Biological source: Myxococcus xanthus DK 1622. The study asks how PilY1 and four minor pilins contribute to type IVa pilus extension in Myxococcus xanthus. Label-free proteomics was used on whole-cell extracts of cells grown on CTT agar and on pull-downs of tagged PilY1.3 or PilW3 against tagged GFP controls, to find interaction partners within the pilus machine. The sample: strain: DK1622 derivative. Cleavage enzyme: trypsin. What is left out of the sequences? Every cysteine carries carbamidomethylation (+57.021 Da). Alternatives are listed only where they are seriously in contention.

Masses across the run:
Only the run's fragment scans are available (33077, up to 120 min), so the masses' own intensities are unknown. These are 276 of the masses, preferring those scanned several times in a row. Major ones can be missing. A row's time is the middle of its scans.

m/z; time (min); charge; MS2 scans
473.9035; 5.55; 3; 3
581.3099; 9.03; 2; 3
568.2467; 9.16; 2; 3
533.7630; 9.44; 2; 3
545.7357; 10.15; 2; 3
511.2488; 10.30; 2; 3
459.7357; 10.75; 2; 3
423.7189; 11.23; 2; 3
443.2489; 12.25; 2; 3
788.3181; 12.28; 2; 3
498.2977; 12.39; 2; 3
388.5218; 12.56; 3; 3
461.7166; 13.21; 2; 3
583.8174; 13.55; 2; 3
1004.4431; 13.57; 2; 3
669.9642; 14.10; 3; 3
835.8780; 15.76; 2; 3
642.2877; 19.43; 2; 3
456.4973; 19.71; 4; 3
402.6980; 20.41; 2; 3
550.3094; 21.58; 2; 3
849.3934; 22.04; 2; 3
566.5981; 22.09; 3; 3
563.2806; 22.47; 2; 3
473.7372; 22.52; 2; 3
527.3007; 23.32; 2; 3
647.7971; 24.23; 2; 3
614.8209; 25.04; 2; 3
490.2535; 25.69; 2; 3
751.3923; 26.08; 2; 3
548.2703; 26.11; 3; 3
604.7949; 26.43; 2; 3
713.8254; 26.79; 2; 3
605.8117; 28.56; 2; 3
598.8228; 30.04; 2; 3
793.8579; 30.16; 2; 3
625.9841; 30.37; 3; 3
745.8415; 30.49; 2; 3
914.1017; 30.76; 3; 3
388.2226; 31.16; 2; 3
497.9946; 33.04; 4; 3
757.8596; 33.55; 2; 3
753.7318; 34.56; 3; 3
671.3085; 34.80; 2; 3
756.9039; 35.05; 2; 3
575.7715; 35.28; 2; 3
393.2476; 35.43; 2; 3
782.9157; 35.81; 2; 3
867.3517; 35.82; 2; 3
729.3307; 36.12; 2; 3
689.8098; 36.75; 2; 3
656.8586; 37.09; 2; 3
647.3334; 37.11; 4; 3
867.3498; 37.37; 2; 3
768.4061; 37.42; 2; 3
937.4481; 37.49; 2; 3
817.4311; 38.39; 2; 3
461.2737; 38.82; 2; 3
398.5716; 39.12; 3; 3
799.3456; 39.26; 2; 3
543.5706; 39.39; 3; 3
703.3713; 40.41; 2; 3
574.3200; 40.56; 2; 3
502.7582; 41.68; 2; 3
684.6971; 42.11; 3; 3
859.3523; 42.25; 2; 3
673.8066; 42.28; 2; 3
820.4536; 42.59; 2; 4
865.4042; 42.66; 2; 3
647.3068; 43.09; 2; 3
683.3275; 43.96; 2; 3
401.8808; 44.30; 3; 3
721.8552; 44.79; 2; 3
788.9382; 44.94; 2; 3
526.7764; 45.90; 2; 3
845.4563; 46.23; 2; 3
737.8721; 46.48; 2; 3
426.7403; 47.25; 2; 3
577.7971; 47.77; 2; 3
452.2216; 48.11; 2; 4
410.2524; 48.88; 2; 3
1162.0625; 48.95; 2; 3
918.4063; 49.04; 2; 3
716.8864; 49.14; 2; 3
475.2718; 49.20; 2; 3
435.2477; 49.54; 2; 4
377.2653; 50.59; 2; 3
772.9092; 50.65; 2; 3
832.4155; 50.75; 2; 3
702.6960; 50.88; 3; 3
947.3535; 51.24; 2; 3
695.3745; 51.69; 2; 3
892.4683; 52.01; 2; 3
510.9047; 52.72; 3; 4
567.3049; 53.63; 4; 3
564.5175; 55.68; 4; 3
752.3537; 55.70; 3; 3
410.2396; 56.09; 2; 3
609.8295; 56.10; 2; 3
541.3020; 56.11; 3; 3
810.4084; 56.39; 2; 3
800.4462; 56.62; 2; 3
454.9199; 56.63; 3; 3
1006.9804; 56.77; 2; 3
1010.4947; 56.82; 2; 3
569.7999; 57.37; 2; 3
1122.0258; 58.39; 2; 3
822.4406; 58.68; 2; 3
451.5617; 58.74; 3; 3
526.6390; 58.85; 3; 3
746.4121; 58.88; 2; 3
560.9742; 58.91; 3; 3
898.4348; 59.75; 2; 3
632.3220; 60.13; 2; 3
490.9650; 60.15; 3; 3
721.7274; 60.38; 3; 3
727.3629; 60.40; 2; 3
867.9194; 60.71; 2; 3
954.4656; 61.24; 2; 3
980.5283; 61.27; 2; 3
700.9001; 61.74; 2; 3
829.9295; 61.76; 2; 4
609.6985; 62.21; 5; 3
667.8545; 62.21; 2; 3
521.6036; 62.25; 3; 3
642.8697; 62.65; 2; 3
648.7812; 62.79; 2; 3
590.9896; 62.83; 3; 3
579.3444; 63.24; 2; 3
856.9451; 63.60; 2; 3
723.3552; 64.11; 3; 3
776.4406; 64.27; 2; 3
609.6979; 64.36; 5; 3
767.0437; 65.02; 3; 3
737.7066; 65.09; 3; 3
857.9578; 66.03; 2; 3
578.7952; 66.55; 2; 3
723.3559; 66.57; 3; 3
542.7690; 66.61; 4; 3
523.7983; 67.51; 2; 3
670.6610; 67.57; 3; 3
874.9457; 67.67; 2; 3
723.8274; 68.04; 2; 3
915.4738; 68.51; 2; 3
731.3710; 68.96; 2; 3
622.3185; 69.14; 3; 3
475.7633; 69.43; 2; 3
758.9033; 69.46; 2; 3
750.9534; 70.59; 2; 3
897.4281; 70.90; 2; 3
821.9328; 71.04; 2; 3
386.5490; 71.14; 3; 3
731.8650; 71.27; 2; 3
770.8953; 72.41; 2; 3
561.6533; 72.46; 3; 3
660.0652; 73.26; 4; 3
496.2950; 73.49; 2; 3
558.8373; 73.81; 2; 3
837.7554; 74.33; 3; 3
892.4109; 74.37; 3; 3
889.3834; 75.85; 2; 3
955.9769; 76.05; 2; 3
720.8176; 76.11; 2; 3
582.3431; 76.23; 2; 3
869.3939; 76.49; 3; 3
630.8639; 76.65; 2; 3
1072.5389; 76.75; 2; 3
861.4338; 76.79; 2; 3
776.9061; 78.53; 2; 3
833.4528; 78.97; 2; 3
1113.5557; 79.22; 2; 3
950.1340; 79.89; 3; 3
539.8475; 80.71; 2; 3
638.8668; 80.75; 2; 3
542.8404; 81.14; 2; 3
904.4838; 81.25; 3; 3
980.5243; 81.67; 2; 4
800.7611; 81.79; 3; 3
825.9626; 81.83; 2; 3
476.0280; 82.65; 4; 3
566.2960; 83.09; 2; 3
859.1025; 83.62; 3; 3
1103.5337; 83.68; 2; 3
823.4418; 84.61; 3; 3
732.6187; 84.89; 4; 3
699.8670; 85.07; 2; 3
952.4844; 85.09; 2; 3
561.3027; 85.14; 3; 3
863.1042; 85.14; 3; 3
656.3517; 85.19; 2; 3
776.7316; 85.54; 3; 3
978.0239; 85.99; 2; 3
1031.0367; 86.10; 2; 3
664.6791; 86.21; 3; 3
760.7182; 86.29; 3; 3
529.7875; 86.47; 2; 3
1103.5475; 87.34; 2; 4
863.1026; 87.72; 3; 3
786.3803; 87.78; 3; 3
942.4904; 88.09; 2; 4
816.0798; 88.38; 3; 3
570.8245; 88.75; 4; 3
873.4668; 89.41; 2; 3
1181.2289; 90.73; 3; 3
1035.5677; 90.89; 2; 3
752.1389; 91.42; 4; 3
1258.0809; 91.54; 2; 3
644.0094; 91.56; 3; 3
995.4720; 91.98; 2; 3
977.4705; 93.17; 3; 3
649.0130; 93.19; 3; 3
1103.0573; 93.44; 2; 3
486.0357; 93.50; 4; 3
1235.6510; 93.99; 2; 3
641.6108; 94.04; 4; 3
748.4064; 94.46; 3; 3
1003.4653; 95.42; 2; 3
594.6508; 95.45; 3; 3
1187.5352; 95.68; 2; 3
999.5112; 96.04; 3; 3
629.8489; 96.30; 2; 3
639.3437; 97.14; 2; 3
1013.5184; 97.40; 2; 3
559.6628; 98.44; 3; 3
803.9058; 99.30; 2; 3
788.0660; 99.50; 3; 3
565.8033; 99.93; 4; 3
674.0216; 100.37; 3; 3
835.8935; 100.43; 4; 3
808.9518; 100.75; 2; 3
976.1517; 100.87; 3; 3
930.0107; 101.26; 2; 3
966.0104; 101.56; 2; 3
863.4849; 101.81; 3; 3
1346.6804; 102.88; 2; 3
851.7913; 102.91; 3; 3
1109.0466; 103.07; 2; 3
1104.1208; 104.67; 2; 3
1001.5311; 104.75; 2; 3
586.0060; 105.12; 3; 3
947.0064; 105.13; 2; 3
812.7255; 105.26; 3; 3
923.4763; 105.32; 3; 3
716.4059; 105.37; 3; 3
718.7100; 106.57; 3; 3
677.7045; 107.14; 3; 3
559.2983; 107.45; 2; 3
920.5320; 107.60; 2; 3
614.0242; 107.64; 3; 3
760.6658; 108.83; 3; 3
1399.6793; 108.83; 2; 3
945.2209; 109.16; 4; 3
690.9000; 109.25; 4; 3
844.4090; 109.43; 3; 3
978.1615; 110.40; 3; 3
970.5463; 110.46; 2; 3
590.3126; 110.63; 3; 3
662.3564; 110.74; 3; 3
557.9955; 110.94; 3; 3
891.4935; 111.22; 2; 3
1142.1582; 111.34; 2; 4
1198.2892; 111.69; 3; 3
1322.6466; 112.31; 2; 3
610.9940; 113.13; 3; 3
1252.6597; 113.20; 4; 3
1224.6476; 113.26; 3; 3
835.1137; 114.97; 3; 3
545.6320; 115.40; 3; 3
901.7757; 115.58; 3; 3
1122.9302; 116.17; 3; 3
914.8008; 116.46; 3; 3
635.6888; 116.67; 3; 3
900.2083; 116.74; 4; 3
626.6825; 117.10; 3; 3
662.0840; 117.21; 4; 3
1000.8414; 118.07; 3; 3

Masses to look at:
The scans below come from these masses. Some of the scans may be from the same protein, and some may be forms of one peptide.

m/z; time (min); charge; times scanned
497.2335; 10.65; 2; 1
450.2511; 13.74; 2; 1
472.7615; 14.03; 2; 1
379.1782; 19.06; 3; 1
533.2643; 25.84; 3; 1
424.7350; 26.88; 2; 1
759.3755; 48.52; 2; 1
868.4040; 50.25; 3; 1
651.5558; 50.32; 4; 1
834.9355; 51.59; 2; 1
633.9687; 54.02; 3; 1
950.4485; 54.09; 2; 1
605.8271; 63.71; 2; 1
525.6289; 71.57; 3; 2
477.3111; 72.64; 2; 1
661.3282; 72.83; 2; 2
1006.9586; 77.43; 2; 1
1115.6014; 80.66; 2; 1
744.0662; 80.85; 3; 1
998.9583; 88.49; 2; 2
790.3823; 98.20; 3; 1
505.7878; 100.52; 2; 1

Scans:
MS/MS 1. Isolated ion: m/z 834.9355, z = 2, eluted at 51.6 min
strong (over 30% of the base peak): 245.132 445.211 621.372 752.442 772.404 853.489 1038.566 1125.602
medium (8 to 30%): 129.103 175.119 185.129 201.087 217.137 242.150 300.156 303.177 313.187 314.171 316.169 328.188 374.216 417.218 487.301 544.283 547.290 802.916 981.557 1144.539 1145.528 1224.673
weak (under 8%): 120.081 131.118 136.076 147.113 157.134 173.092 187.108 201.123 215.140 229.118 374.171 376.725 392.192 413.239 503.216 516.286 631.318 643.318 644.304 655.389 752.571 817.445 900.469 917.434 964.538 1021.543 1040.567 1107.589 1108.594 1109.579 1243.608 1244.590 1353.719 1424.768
Fragment ions:
175.119: y1 +R
303.177: y3 +GA
374.216: y4 +A
487.301: y5 +I
655.389: y7 +PA
752.442: y8 +P
376.725: y8^2
853.489: y9 +T
981.557: y10 +Q
1038.566: y11 +G
1125.602: y12 +S
1224.673: y13 +V
1353.719: y14 +E
1424.768: y15 +A
245.132: b2 +ML
316.169: b3 +A
445.211: b4 +E
544.283: b5 +V
631.318: b6 +S
917.434: b9 +GQT
1021.543: y11-17
1107.589: y12-18
217.137: a2
417.218: a4
516.286: a5
157.134: internal LA-28
173.092: internal AE-28
185.129: internal LA
187.108: internal VS
201.087: internal AE
201.123: internal EV-28
229.118: internal EV
242.150: internal IAG
300.156: internal AEV
313.187: internal AIAG
314.171: internal LAE
374.171: internal SGQT
413.239: internal LAEV
1108.594: y12-18+i
Top candidate: MLAEVSGQTPPAIAGAR (confidence 90%)

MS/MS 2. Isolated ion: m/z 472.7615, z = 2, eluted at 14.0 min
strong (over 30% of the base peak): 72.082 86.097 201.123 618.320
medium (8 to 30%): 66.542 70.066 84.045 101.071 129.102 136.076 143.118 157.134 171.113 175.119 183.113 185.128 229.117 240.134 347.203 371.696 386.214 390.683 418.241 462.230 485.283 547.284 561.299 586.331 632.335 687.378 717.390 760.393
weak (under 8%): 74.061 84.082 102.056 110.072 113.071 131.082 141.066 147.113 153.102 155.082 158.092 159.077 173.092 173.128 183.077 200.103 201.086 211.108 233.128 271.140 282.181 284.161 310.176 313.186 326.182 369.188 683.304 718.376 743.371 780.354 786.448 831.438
Fragment ions:
175.119: y1 +R
347.203: y3 +AT
462.230: y4 +D
561.299: y5 +V
632.335: y6 +A
760.393: y7 +Q
831.438: y8 +A
185.128: b2 +LA
313.186: b3 +Q
158.092: y1-17
743.371: y7-17
371.696: y7-18^2
157.134: a2
271.140: internal AQA
72.082: imm. V
74.061: imm. T
84.045: imm. Q-17
86.097: imm. L/I
101.071: imm. Q
Top candidate: LAQAVDATR (confidence 99%)
Protein: histidine kinase (MXAN_6053, Q1CZI5)
Probably co-isolated: EVVAEATAR/2 at m/z 473.26, with b2 229.117, y4 418.241, y5 547.284, y6 618.320, y7 717.390

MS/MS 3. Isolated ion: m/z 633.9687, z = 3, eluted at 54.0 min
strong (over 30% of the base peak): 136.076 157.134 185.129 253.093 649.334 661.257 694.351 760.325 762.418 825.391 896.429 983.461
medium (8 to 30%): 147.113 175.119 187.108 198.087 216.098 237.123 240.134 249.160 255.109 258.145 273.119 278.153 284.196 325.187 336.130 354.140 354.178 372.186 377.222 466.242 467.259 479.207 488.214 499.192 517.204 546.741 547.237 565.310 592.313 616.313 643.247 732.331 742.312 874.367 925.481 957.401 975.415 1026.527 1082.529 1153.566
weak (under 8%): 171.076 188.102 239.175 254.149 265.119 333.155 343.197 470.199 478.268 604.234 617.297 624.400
Fragment ions:
147.113: y1 +K
278.153: y2 +M
377.222: y3 +V
478.268: y4 +T
592.313: y5 +N
649.334: y6 +G
762.418: y7 +L
925.481: y8 +Y
1026.527: y9 +T
253.093: b2 +DH
354.140: b3 +T
517.204: b4 +Y
604.234: b5 +S
661.257: b6 +G
760.325: b7 +V
874.367: b8 +N
975.415: b9 +T
488.214: b9^2
336.130: b3-18
499.192: b4-18
643.247: b6-18
742.312: b7-18
957.401: b9-18
479.207: b9-18^2
732.331: a7
188.102: internal NT-28
198.087: internal NT-18
216.098: internal NT
237.123: internal TY-28
255.109: internal GNT-18
265.119: internal TY
273.119: internal GNT
372.186: internal GVNT
136.076: imm. Y
Top candidate: DHTYSGVNTYLGNTVMK (confidence 99%)
Protein: Cephalosporin hydroxylase family protein (MXAN_4410, Q1D442)

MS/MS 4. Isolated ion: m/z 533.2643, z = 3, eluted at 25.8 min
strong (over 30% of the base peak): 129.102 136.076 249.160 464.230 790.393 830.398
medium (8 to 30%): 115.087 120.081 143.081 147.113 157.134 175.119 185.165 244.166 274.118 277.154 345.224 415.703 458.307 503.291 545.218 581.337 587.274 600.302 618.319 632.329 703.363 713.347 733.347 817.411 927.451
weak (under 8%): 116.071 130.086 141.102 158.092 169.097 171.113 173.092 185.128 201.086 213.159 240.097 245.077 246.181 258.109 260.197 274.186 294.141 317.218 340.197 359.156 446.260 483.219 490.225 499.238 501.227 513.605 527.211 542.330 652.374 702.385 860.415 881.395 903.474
Fragment ions:
175.119: y1 +R
274.186: y2 +V
503.291: y4 +QT
618.319: y5 +D
733.347: y6 +D
830.398: y7 +P
415.703: y7^2
927.451: y8 +P
464.230: y8^2
143.081: b2 +AA
501.227: b5 +TEQ
600.302: b6 +V
158.092: y1-17
483.219: b5-18
115.087: a2
359.156: internal TEQ
Top candidate: AATEQVAPPDDQTVR (confidence 99%)
Protein: Cephalosporin hydroxylase family protein (MXAN_4410, Q1D442)

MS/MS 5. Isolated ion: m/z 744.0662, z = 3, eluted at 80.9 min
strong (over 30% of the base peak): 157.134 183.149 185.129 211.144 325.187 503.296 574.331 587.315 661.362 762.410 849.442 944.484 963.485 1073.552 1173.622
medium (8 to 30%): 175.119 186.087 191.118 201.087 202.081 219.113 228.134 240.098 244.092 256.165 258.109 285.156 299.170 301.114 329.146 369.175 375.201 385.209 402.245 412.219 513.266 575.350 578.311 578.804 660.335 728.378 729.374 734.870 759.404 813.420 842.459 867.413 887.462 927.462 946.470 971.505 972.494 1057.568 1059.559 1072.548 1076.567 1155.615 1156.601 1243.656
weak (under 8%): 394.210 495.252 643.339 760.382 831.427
Fragment ions:
175.119: y1 +R
402.245: y4 +GAV
503.296: y5 +T
574.331: y6 +A
661.362: y7 +S
762.410: y8 +T
849.442: y9 +S
963.485: y10 +N
1076.567: y11 +L
1173.622: y12 +P
587.315: y12^2
185.129: b2 +AL
256.165: b3 +A
385.209: b4 +E
513.266: b5 +Q
660.335: b6 +F
759.404: b7 +V
887.462: b8 +Q
944.484: b9 +G
1057.568: b10 +L
831.427: y9-18
1155.615: y12-18
1156.601: y12-17
578.311: y12-18^2
578.804: y12-17^2
495.252: b5-18
927.462: b9-17
157.134: a2
183.149: internal LP-28
186.087: internal QG
201.087: internal AE
202.081: internal NS
211.144: internal LP
228.134: internal VQ
240.098: internal EQ-18
258.109: internal EQ
285.156: internal VQG
299.170: internal QGL
325.187: internal PLN
329.146: internal AEQ
375.201: internal QFV
412.219: internal PLNS
Top candidate: ALAEQFVQGLPLNSTSATGAVR (confidence 99%)
Protein: ATP synthase subunit b (atpF, Q1DF98)

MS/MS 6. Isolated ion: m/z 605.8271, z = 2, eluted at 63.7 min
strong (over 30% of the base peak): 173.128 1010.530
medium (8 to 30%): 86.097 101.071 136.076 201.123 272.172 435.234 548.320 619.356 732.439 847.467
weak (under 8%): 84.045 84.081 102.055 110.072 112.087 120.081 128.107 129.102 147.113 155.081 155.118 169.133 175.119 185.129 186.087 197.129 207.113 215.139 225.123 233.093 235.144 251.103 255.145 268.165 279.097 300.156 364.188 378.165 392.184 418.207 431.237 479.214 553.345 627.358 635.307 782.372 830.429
Fragment ions:
175.119: y1 +R
272.172: y2 +P
435.234: y3 +Y
548.320: y4 +L
619.356: y5 +A
732.439: y6 +L
847.467: y7 +D
1010.530: y8 +Y
201.123: b2 +TV
364.188: b3 +Y
479.214: b4 +D
255.145: y2-17
418.207: y3-17
173.128: a2
185.129: internal LA
251.103: internal YD-28
279.097: internal YD
300.156: internal DLA
378.165: internal VYD
392.184: internal YDL
86.097: imm. L/I
112.087: imm. R-17
136.076: imm. Y
Top candidate: TVYDLALYPR (confidence 99%)
Protein: Cephalosporin hydroxylase family protein (MXAN_4410, Q1D442)

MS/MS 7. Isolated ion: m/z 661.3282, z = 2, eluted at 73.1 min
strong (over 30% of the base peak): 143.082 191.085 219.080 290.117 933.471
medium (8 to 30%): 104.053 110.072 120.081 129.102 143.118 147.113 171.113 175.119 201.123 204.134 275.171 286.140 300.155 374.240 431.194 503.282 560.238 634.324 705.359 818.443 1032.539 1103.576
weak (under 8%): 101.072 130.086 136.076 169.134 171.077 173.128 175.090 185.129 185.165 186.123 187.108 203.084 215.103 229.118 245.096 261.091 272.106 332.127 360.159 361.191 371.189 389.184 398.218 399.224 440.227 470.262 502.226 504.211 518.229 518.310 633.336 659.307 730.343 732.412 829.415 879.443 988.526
Fragment ions:
147.113: y1 +K
204.134: y2 +G
275.171: y3 +A
374.240: y4 +V
503.282: y5 +E
634.324: y6 +M
705.359: y7 +A
818.443: y8 +L
933.471: y9 +D
1032.539: y10 +V
1103.576: y11 +A
219.080: b2 +SM
290.117: b3 +A
389.184: b4 +V
504.211: b5 +D
129.102: y1-18
130.086: y1-17
186.123: y2-18
187.108: y2-17
272.106: b3-18
191.085: a2
361.191: a4
143.118: internal AV-28
171.113: internal AV
175.090: internal MA-28
185.129: internal LA
201.123: internal DL-28
203.084: internal MA
215.103: internal VD
229.118: internal DL
261.091: internal ME
286.140: internal AVD
300.155: internal DLA
332.127: internal AME
360.159: internal MEV
399.224: internal AVDL
431.194: internal DLAM
104.053: imm. M
Top candidate: SMAVDLAMEVAGK (confidence 99%)
Protein: ATP synthase subunit b (atpF, Q1DF98)

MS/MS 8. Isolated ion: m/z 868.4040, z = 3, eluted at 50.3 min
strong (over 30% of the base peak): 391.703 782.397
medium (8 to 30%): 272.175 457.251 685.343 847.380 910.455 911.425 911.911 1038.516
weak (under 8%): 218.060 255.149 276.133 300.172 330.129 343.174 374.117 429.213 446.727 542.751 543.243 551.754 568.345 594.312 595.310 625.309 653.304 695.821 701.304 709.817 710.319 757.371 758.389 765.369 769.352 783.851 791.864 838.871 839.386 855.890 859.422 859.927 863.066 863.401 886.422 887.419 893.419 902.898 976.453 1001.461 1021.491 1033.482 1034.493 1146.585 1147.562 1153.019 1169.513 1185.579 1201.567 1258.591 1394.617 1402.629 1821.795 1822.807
Fragment ions:
457.251: y5
685.343: y7 +PM
343.174: y7^2
782.397: y8 +P
391.703: y8^2
910.455: y9 +Q
1038.516: y10 +Q
1185.579: y11 +F
1402.629: y13 +GC
300.172: b2 +WL
429.213: b3 +E
653.304: b5 +SH
710.319: b6 +G
1001.461: b9 +PGH
551.754: b10^2 +T
1201.567: b11 +V
1258.591: b12 +G
709.817: b13^2 +C
847.380: b15^2 +FQ
1821.795: b16 +Q
765.369: y8-17
893.419: y9-17
1021.491: y10-17
542.751: b10-18^2
838.871: b15-17^2
902.898: b16-17^2
272.175: a2
625.309: a5
218.060: internal GC
276.133: internal FQ
1822.807: b16+i
Top candidate: WLESHGPGHTVGCFQQPPMPGGAR (confidence 99%)
Protein: Cephalosporin hydroxylase family protein (MXAN_4410, Q1D442)

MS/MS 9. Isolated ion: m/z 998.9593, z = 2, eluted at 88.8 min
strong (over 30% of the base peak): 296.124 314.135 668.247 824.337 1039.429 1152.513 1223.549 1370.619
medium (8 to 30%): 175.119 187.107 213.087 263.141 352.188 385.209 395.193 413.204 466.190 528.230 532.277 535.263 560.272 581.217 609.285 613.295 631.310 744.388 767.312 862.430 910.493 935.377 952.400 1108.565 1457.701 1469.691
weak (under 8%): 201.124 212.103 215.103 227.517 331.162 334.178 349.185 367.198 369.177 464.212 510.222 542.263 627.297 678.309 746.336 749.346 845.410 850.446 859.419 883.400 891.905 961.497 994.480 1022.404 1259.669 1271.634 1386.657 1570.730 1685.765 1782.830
Fragment ions:
175.119: y1 +R
466.190: y3 +CM
581.217: y4 +D
668.247: y5 +S
767.312: y6 +V
824.337: y7 +G
952.400: y8 +Q
1039.429: y9 +S
1152.513: y10 +L
1223.549: y11 +A
1370.619: y12 +F
1469.691: y13 +V
1570.730: y14 +T
1685.765: y15 +D
1782.830: y16 +P
891.905: y16^2
215.103: b2 +DV
528.230: b5 +PDT
627.297: b6 +V
845.410: b8 +FA
935.377: y8-17
1022.404: y9-17
883.400: y16-17^2
510.222: b5-18
609.285: b6-18
187.107: a2
201.124: internal TV
213.087: internal PD
296.124: internal PDT-18
314.135: internal PDT
413.204: internal VPDT
560.272: internal PDTVF
631.310: internal PDTVFA
Top candidate: DVPDTVFALSQGVSDCMR (confidence 99%)
Protein: Cephalosporin hydroxylase family protein (MXAN_4410, Q1D442)

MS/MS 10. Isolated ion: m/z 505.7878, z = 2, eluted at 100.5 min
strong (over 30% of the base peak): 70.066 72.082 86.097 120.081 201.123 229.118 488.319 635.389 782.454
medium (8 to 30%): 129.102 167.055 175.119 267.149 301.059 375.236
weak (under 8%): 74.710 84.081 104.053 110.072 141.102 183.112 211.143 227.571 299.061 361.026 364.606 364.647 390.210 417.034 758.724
Fragment ions:
175.119: y1 +R
375.236: y3 +LS
488.319: y4 +L
635.389: y5 +F
782.454: y6 +F
229.118: b2 +DL
201.123: a2
86.097: imm. L/I
120.081: imm. F
Top candidate: DLFFLLSR (confidence 99%)
Protein: Transporter (MXAN_4903, Q1D2R3)

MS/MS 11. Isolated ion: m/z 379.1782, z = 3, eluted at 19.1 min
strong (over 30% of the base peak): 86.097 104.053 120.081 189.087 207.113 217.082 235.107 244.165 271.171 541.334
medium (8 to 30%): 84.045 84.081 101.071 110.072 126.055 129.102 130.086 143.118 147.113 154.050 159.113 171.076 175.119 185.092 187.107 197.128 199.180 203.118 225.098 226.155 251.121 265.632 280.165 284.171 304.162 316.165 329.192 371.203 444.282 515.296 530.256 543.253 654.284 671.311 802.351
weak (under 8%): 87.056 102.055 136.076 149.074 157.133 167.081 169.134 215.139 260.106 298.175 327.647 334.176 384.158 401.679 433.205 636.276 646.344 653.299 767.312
Fragment ions:
147.113: y1 +K
284.171: y2 +H
371.203: y3 +S
543.253: y5 +GD
671.311: y6 +Q
802.351: y7 +M
401.679: y7^2
187.107: b2 +VS
334.176: b3 +F
129.102: y1-18
130.086: y1-17
235.107: y4-17^2
653.299: y6-18
654.284: y6-17
327.647: y6-17^2
316.165: b3-18
159.113: a2
84.045: imm. Q-17
84.081: imm. K-17
101.071: imm. Q
104.053: imm. M
110.072: imm. H
120.081: imm. F
Top candidate: VSFMQGDSHK (confidence 99%)
Protein: Cephalosporin hydroxylase family protein (MXAN_4410, Q1D442)

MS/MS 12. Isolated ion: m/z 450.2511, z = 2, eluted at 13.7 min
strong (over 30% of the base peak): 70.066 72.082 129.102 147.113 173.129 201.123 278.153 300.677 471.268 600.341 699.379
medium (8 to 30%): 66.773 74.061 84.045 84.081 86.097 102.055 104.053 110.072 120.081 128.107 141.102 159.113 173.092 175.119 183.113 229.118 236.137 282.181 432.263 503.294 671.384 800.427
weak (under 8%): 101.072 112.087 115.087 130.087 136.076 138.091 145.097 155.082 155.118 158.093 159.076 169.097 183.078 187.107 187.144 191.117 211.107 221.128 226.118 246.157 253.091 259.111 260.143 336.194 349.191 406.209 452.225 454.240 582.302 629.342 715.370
Fragment ions:
175.119: y1 +R
246.157: y2 +A
471.268: y4 +PQ
236.137: y4^2
699.379: y6 +VE
800.427: y7 +T
201.123: b2 +VT
158.093: y1-17
454.240: y4-17
582.302: y5-18
183.113: b2-18
282.181: b3-18
173.129: a2
211.107: internal VE-18
226.118: internal PQ
229.118: internal VE
70.066: imm. P
72.082: imm. V
74.061: imm. T
84.045: imm. E-18
101.072: imm. Q
102.055: imm. E
112.087: imm. R-17
Top candidate: VTVEPQAR (confidence 98%)
Protein: Transporter (MXAN_4903, Q1D2R3)

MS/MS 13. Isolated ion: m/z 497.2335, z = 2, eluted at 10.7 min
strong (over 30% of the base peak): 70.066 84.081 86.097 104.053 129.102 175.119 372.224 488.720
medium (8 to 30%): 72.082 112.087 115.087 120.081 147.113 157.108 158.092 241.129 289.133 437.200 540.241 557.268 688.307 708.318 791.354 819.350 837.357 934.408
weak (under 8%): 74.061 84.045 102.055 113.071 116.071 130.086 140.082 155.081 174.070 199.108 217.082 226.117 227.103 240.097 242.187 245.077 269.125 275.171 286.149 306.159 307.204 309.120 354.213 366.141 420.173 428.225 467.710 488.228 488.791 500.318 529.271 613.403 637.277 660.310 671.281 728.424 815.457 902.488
Fragment ions:
175.119: y1 +R
306.159: y2 +M
437.200: y3 +M
637.277: y5 +AE
708.318: y6 +A
837.357: y7 +E
286.149: b2 +RE
428.225: b4 +AA
557.268: b5 +E
688.307: b6 +M
819.350: b7 +M
157.108: y1-18
158.092: y1-17
289.133: y2-17
420.173: y3-17
269.125: b2-17
540.241: b5-17
671.281: b6-17
529.271: a5
660.310: a6
791.354: a7
488.228: precursor-18^2
488.720: precursor-17^2
84.045: imm. E-18
102.055: imm. E
104.053: imm. M
112.087: imm. R-17
Top candidate: REAAEMMR (confidence 99%)
Protein: ATP synthase subunit b (atpF, Q1DF98)

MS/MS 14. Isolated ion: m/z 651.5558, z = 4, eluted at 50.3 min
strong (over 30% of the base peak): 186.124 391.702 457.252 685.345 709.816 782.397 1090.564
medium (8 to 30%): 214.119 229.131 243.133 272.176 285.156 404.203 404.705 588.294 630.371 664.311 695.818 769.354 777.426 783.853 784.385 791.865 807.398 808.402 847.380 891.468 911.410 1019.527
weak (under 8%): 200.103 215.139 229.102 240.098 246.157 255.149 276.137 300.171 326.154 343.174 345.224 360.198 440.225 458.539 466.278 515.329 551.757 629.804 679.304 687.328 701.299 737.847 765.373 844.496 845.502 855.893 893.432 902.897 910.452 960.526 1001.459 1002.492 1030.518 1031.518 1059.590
The same neutral mass as scan 8, in a different charge state and at about the same time. Shared peaks include scan 8's b13^2, b15^2, y5, y7, y7^2, y8, y8^2 and y9.
Fragment ions:
246.157: y2 +AR
360.198: y4 +GG
457.252: y5 +P
229.131: y5^2
588.294: y6 +M
685.345: y7 +P
343.174: y7^2
782.397: y8 +P
391.702: y8^2
910.452: y9 +Q
300.171: b2 +WL
1001.459: b9
551.757: b10^2 +T
629.804: b12^2 +VG
709.816: b13^2 +C
847.380: b15^2 +FQ
911.410: b16^2 +Q
440.225: y5-17
765.373: y8-17
893.432: y9-17
902.897: b16-17^2
272.176: a2
215.139: internal LE-28
229.102: internal PM
243.133: internal LE
276.137: internal FQ
326.154: internal PPM
Top candidate: WLESHGPGHTVGCFQQPPMPGGAR (confidence 99%)
Protein: Cephalosporin hydroxylase family protein (MXAN_4410, Q1D442)
Probably co-isolated: NVAQNFDAVVAR/2 at m/z 652.34, with b2 214.119, b3 285.156, y3 345.224, y5 515.329, y7 777.426, y8 891.468, y9 1019.527, y10 1090.564

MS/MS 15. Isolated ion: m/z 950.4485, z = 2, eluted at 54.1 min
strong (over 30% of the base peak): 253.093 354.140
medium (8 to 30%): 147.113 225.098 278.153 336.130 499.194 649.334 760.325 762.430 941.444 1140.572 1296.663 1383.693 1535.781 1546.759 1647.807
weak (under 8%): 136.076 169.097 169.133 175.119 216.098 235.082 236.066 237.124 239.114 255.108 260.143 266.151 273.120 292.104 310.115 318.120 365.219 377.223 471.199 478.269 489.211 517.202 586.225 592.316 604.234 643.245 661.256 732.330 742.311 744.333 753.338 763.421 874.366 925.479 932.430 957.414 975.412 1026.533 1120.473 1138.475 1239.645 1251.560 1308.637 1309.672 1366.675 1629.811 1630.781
Same neutral mass as scan 3, in a different charge state and at about the same time. Shared peaks include that scan's y1, y2, y3, y4, y5, y6, y8 and y9.
Fragment ions:
147.113: y1 +K
278.153: y2 +M
377.223: y3 +V
478.269: y4 +T
592.316: y5 +N
649.334: y6 +G
925.479: y8 +YL
1026.533: y9 +T
1140.572: y10 +N
1239.645: y11 +V
1296.663: y12 +G
1383.693: y13 +S
1546.759: y14 +Y
1647.807: y15 +T
253.093: b2 +DH
354.140: b3 +T
517.202: b4 +Y
604.234: b5 +S
661.256: b6 +G
760.325: b7 +V
874.366: b8 +N
975.412: b9 +T
1138.475: b10 +Y
1251.560: b11 +L
260.143: y2-18
1366.675: y13-17
1629.811: y15-18
1630.781: y15-17
235.082: b2-18
336.130: b3-18
499.194: b4-18
586.225: b5-18
643.245: b6-18
742.311: b7-18
957.414: b9-18
1120.473: b10-18
753.338: b14-18^2
225.098: a2
489.211: a4
732.330: a7
941.444: precursor-18^2
216.098: internal NT
239.114: internal HT
255.108: internal GNT-18
273.120: internal GNT
136.076: imm. Y
Top candidate: DHTYSGVNTYLGNTVMK (confidence 99%)
Protein: Cephalosporin hydroxylase family protein (MXAN_4410, Q1D442)

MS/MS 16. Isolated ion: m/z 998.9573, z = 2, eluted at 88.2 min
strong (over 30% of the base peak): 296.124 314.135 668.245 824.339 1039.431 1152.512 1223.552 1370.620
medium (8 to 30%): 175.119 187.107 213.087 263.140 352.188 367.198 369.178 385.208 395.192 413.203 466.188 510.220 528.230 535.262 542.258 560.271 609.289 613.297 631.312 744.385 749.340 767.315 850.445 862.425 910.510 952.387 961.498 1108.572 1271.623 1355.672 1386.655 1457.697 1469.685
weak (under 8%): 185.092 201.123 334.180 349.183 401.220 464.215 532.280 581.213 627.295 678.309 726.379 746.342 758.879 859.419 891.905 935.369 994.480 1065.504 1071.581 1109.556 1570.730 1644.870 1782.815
Same precursor as scan 9. Recurring here: that scan's y9, y10, y11, y12, y13, y14, y16 and y16^2.
Fragment ions:
175.119: y1 +R
466.188: y3 +CM
581.213: y4 +D
668.245: y5 +S
767.315: y6 +V
824.339: y7 +G
952.387: y8 +Q
1039.431: y9 +S
1152.512: y10 +L
1223.552: y11 +A
1370.620: y12 +F
1469.685: y13 +V
1570.730: y14 +T
1782.815: y16 +PD
891.905: y16^2
528.230: b5
627.295: b6 +V
935.369: y8-17
510.220: b5-18
609.289: b6-18
187.107: a2
185.092: internal PD-28
201.123: internal TV
213.087: internal PD
296.124: internal PDT-18
314.135: internal PDT
413.203: internal VPDT
560.271: internal PDTVF
631.312: internal PDTVFA
Top candidate: DVPDTVFALSQGVSDCMR (confidence 99%)
Protein: Cephalosporin hydroxylase family protein (MXAN_4410, Q1D442)

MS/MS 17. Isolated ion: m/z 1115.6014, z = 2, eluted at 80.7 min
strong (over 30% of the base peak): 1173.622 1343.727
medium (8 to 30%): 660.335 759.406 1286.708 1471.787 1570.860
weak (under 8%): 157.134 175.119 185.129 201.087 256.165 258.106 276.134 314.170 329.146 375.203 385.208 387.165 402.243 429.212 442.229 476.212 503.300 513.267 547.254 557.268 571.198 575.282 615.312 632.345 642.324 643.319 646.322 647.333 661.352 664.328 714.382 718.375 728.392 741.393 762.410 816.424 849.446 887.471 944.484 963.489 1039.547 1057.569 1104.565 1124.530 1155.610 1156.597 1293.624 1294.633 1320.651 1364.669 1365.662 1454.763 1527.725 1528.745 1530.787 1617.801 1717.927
Same neutral mass as scan 5, in a different charge state and at about the same time. The peaks in common include that scan's b9, b10, y1, y4, y8, y9, y10 and y12.
Fragment ions:
175.119: y1 +R
402.243: y4 +GAV
762.410: y8
849.446: y9 +S
963.489: y10 +N
1173.622: y12 +PL
1286.708: y13 +L
1343.727: y14 +G
1471.787: y15 +Q
1570.860: y16 +V
1717.927: y17 +F
185.129: b2 +AL
256.165: b3 +A
385.208: b4 +E
513.267: b5 +Q
660.335: b6 +F
759.406: b7 +V
887.471: b8 +Q
944.484: b9 +G
1057.569: b10 +L
1155.610: y12-18
1156.597: y12-17
1454.763: y15-17
642.324: b6-18
741.393: b7-18
157.134: a2
632.345: a6
201.087: internal AE
276.134: internal QF
314.170: internal LAE
329.146: internal AEQ
375.203: internal QFV
442.229: internal LAEQ
476.212: internal AEQF
Top candidate: ALAEQFVQGLPLNSTSATGAVR (confidence 90%)
Protein: ATP synthase subunit b (atpF, Q1DF98)

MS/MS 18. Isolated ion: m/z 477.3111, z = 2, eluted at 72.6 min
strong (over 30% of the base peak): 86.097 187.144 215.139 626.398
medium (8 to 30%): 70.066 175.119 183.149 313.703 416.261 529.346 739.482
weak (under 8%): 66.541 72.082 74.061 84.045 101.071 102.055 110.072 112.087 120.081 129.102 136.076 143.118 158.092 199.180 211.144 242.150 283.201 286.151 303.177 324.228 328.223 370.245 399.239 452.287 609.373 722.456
Fragment ions:
175.119: y1 +R
303.177: y2 +Q
416.261: y3 +L
529.346: y4 +L
626.398: y5 +P
313.703: y5^2
739.482: y6 +L
370.245: y6^2
215.139: b2 +TL
328.223: b3 +L
158.092: y1-17
286.151: y2-17
399.239: y3-17
609.373: y5-17
722.456: y6-17
74.061: a1
187.144: a2
183.149: internal LP-28
211.144: internal LP
242.150: internal LQ
324.228: internal LLP
452.287: internal PLLQ
70.066: imm. P
84.045: imm. Q-17
86.097: imm. L/I
101.071: imm. Q
112.087: imm. R-17
Top candidate: TLLPLLQR (confidence 99%)
Protein: Cephalosporin hydroxylase family protein (MXAN_4410, Q1D442)

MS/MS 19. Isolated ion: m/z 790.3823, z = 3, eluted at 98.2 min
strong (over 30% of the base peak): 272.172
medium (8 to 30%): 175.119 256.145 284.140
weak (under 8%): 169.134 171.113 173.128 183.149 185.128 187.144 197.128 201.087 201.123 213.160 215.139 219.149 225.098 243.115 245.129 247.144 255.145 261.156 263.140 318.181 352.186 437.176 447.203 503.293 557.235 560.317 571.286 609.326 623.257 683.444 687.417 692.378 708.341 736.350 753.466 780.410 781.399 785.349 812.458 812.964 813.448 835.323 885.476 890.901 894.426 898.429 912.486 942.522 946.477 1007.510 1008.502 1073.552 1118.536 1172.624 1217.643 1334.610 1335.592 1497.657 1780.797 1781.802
Fragment ions:
175.119: y1 +R
272.172: y2 +P
571.286: y5 +SPD
708.341: y6 +H
894.426: y7 +W
1007.510: y8 +L
1217.643: y10 +PI
609.326: y10^2
171.113: b2 +GI
318.181: b3 +F
255.145: y2-17
225.098: internal HS
245.129: internal FP
256.145: internal PW-28
284.140: internal PW
437.176: internal HSPD
447.203: internal PWY
Top candidate: GIFPWYSEGDPILWHSPDPR (confidence 90%)
Protein: Leucyl/phenylalanyl-tRNA--protein transferase (aat, Q1DCQ5)

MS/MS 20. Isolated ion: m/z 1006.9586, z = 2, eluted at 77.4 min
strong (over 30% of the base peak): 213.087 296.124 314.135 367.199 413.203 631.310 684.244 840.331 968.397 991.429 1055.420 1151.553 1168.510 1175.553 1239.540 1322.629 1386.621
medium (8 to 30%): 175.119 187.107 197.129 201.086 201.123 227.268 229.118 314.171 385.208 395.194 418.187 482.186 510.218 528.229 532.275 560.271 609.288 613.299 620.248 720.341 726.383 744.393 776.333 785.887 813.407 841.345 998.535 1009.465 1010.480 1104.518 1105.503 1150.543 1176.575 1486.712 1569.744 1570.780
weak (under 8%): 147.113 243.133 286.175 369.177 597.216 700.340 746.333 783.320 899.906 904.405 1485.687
Compared with scan 9, this peptide measures about 16.00 Da heavier. Shared peaks include that scan's b5 and y1. Moved by the same mass: that scan's y3 to 482.186, y4 to 597.216, y5 to 684.244, y6 to 783.320, y7 to 840.331.
Fragment ions:
175.119: y1 +R
482.186: y3 +CM(ox)
597.216: y4 +D
684.244: y5 +S
783.320: y6 +V
840.331: y7 +G
968.397: y8 +Q
1055.420: y9 +S
1168.510: y10 +L
1239.540: y11 +A
1386.621: y12 +F
1485.687: y13 +V
899.906: y16^2 +PDT
528.229: b5
418.187: y3-64
620.248: y5-64
776.333: y7-64
991.429: y9-64
1104.518: y10-64
1175.553: y11-64
510.218: b5-18
609.288: b6-18
187.107: a2
296.124: internal PDT-18
314.135: internal PDT
413.203: internal VPDT
560.271: internal PDTVF
631.310: internal PDTVFA
Top candidate: DVPDTVFALSQGVSDCM(ox)R (confidence 95%)
Protein: Cephalosporin hydroxylase family protein (MXAN_4410, Q1D442)

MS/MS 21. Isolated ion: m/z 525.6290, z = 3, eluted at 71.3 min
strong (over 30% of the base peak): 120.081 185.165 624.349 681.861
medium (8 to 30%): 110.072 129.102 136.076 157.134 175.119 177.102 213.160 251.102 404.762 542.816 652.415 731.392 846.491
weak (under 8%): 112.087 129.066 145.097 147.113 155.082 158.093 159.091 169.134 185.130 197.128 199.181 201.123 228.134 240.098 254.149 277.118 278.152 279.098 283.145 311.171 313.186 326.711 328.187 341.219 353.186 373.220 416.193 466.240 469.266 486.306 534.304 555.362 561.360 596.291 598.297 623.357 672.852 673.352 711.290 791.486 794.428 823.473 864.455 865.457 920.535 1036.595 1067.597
Fragment ions:
175.119: y1 +R
555.362: y5
652.415: y6 +P
326.711: y6^2
404.762: y7^2 +R
542.816: y9^2 +FE
624.349: y10^2 +Y
681.861: y11^2 +D
731.392: y12^2 +V
213.160: b2 +LV
328.187: b3 +D
158.093: y1-17
791.486: y7-17
920.535: y8-17
1067.597: y9-17
534.304: y9-17^2
672.852: y11-18^2
673.352: y11-17^2
185.165: a2
251.102: internal DY-28
277.118: internal FE
279.098: internal DY
112.087: imm. R-17
120.081: imm. F
136.076: imm. Y
Top candidate: LVDYFERPPLLGR (confidence 99%)
Protein: Cephalosporin hydroxylase family protein (MXAN_4410, Q1D442)

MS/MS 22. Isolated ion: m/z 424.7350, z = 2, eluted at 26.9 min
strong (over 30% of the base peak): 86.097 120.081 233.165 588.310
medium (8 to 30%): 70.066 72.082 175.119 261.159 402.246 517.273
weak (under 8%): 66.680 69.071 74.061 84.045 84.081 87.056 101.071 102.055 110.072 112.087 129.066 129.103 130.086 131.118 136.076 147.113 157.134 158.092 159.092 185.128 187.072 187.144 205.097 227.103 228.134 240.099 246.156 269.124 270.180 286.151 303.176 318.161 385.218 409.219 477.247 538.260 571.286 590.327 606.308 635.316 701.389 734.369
Fragment ions:
175.119: y1 +R
303.176: y2 +Q
402.246: y3 +V
517.273: y4 +D
588.310: y5 +A
701.389: y6 +I
261.159: b2 +FI
158.092: y1-17
286.151: y2-17
385.218: y3-17
571.286: y5-17
233.165: a2
157.134: internal IA-28
185.128: internal IA
187.072: internal AD
228.134: internal VQ
72.082: imm. V
84.045: imm. Q-17
86.097: imm. L/I
101.071: imm. Q
112.087: imm. R-17
120.081: imm. F
Top candidate: FIADVQR (confidence 99%)
Protein: Cephalosporin hydroxylase family protein (MXAN_4410, Q1D442)

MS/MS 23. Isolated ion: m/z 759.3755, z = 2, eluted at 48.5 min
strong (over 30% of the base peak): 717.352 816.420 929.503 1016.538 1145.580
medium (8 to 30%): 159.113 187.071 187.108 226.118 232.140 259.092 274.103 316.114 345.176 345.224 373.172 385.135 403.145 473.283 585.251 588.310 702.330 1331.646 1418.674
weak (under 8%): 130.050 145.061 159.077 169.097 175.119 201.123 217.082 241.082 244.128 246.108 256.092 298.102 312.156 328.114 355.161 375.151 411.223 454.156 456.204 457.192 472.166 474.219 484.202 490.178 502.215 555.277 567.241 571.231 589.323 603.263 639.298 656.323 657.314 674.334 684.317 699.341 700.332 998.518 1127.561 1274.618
Fragment ions:
175.119: y1 +R
232.140: y2 +G
345.224: y3 +L
473.283: y4 +Q
588.310: y5 +D
717.352: y6 +E
816.420: y7 +V
929.503: y8 +L
1016.538: y9 +S
1145.580: y10 +E
1274.618: y11 +E
1331.646: y12 +G
1418.674: y13 +S
187.108: b2 +VS
244.128: b3 +G
373.172: b4 +E
502.215: b5 +E
702.330: b7 +SL
699.341: y6-18
700.332: y6-17
998.518: y9-18
1127.561: y10-18
657.314: y12-18^2
169.097: b2-18
226.118: b3-18
355.161: b4-18
484.202: b5-18
571.231: b6-18
684.317: b7-18
159.113: a2
345.176: a4
474.219: a5
674.334: a7
145.061: internal SG
159.077: internal GE-28
187.071: internal GE
201.123: internal SL
217.082: internal ES
241.082: internal EE-18
256.092: internal SGE-18
259.092: internal EE
274.103: internal SGE
298.102: internal GEE-18
316.114: internal GEE
403.145: internal SGEE
Top candidate: VSGEESLVEDQLGR (confidence 99%)
Protein: Cephalosporin hydroxylase family protein (MXAN_4410, Q1D442)

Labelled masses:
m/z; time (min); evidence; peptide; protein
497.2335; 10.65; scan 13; REAAEMMR; atpF
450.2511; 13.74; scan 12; VTVEPQAR; Transporter (Q1D2R3)
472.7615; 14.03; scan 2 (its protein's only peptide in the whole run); LAQAVDATR; histidine kinase (Q1CZI5) (rests on one peptide)
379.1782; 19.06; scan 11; VSFMQGDSHK; Cephalosporin hydroxylase family protein (Q1D442)
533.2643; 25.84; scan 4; AATEQVAPPDDQTVR; Cephalosporin hydroxylase family protein (Q1D442)
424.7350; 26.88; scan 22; FIADVQR; Cephalosporin hydroxylase family protein (Q1D442)
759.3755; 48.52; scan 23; VSGEESLVEDQLGR; Cephalosporin hydroxylase family protein (Q1D442)
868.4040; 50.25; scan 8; WLESHGPGHTVGCFQQPPMPGGAR; Cephalosporin hydroxylase family protein (Q1D442)
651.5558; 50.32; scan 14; WLESHGPGHTVGCFQQPPMPGGAR; Cephalosporin hydroxylase family protein (Q1D442)
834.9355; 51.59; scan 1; MLAEVSGQTPPAIAGAR; -
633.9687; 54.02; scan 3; DHTYSGVNTYLGNTVMK; Cephalosporin hydroxylase family protein (Q1D442)
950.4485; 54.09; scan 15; DHTYSGVNTYLGNTVMK; Cephalosporin hydroxylase family protein (Q1D442)
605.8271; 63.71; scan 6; TVYDLALYPR; Cephalosporin hydroxylase family protein (Q1D442)
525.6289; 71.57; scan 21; LVDYFERPPLLGR; Cephalosporin hydroxylase family protein (Q1D442)
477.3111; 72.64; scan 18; TLLPLLQR; Cephalosporin hydroxylase family protein (Q1D442)
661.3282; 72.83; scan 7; SMAVDLAMEVAGK; atpF
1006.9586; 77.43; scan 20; DVPDTVFALSQGVSDCM(ox)R; Cephalosporin hydroxylase family protein (Q1D442)
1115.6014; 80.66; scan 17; ALAEQFVQGLPLNSTSATGAVR; atpF
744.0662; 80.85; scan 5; ALAEQFVQGLPLNSTSATGAVR; atpF
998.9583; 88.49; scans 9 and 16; DVPDTVFALSQGVSDCMR; Cephalosporin hydroxylase family protein (Q1D442)
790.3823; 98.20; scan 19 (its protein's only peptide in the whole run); GIFPWYSEGDPILWHSPDPR; aat (rests on one peptide)
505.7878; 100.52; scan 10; DLFFLLSR; Transporter (Q1D2R3)

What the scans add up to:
- Scans 3, 4, 6, 8, 9, 11, 14, 15, 16, 18, 20, 21, 22 and 23: 10 peptides of Cephalosporin hydroxylase family protein (MXAN_4410, Q1D442). These scans cover residues 16-39, 47-93, 110-140, 149-158, 210-219 and 273-286 of its 320 residues.
- Scans 5, 7, 13 and 17: 3 peptides of ATP synthase subunit b (atpF, Q1DF98). These scans cover residues 83-90, 135-147 and 160-181 of its 184 residues.
- Scans 10 and 12: 2 peptides of Transporter (MXAN_4903, Q1D2R3). These scans cover residues 273-280 and 431-438 of its 463 residues.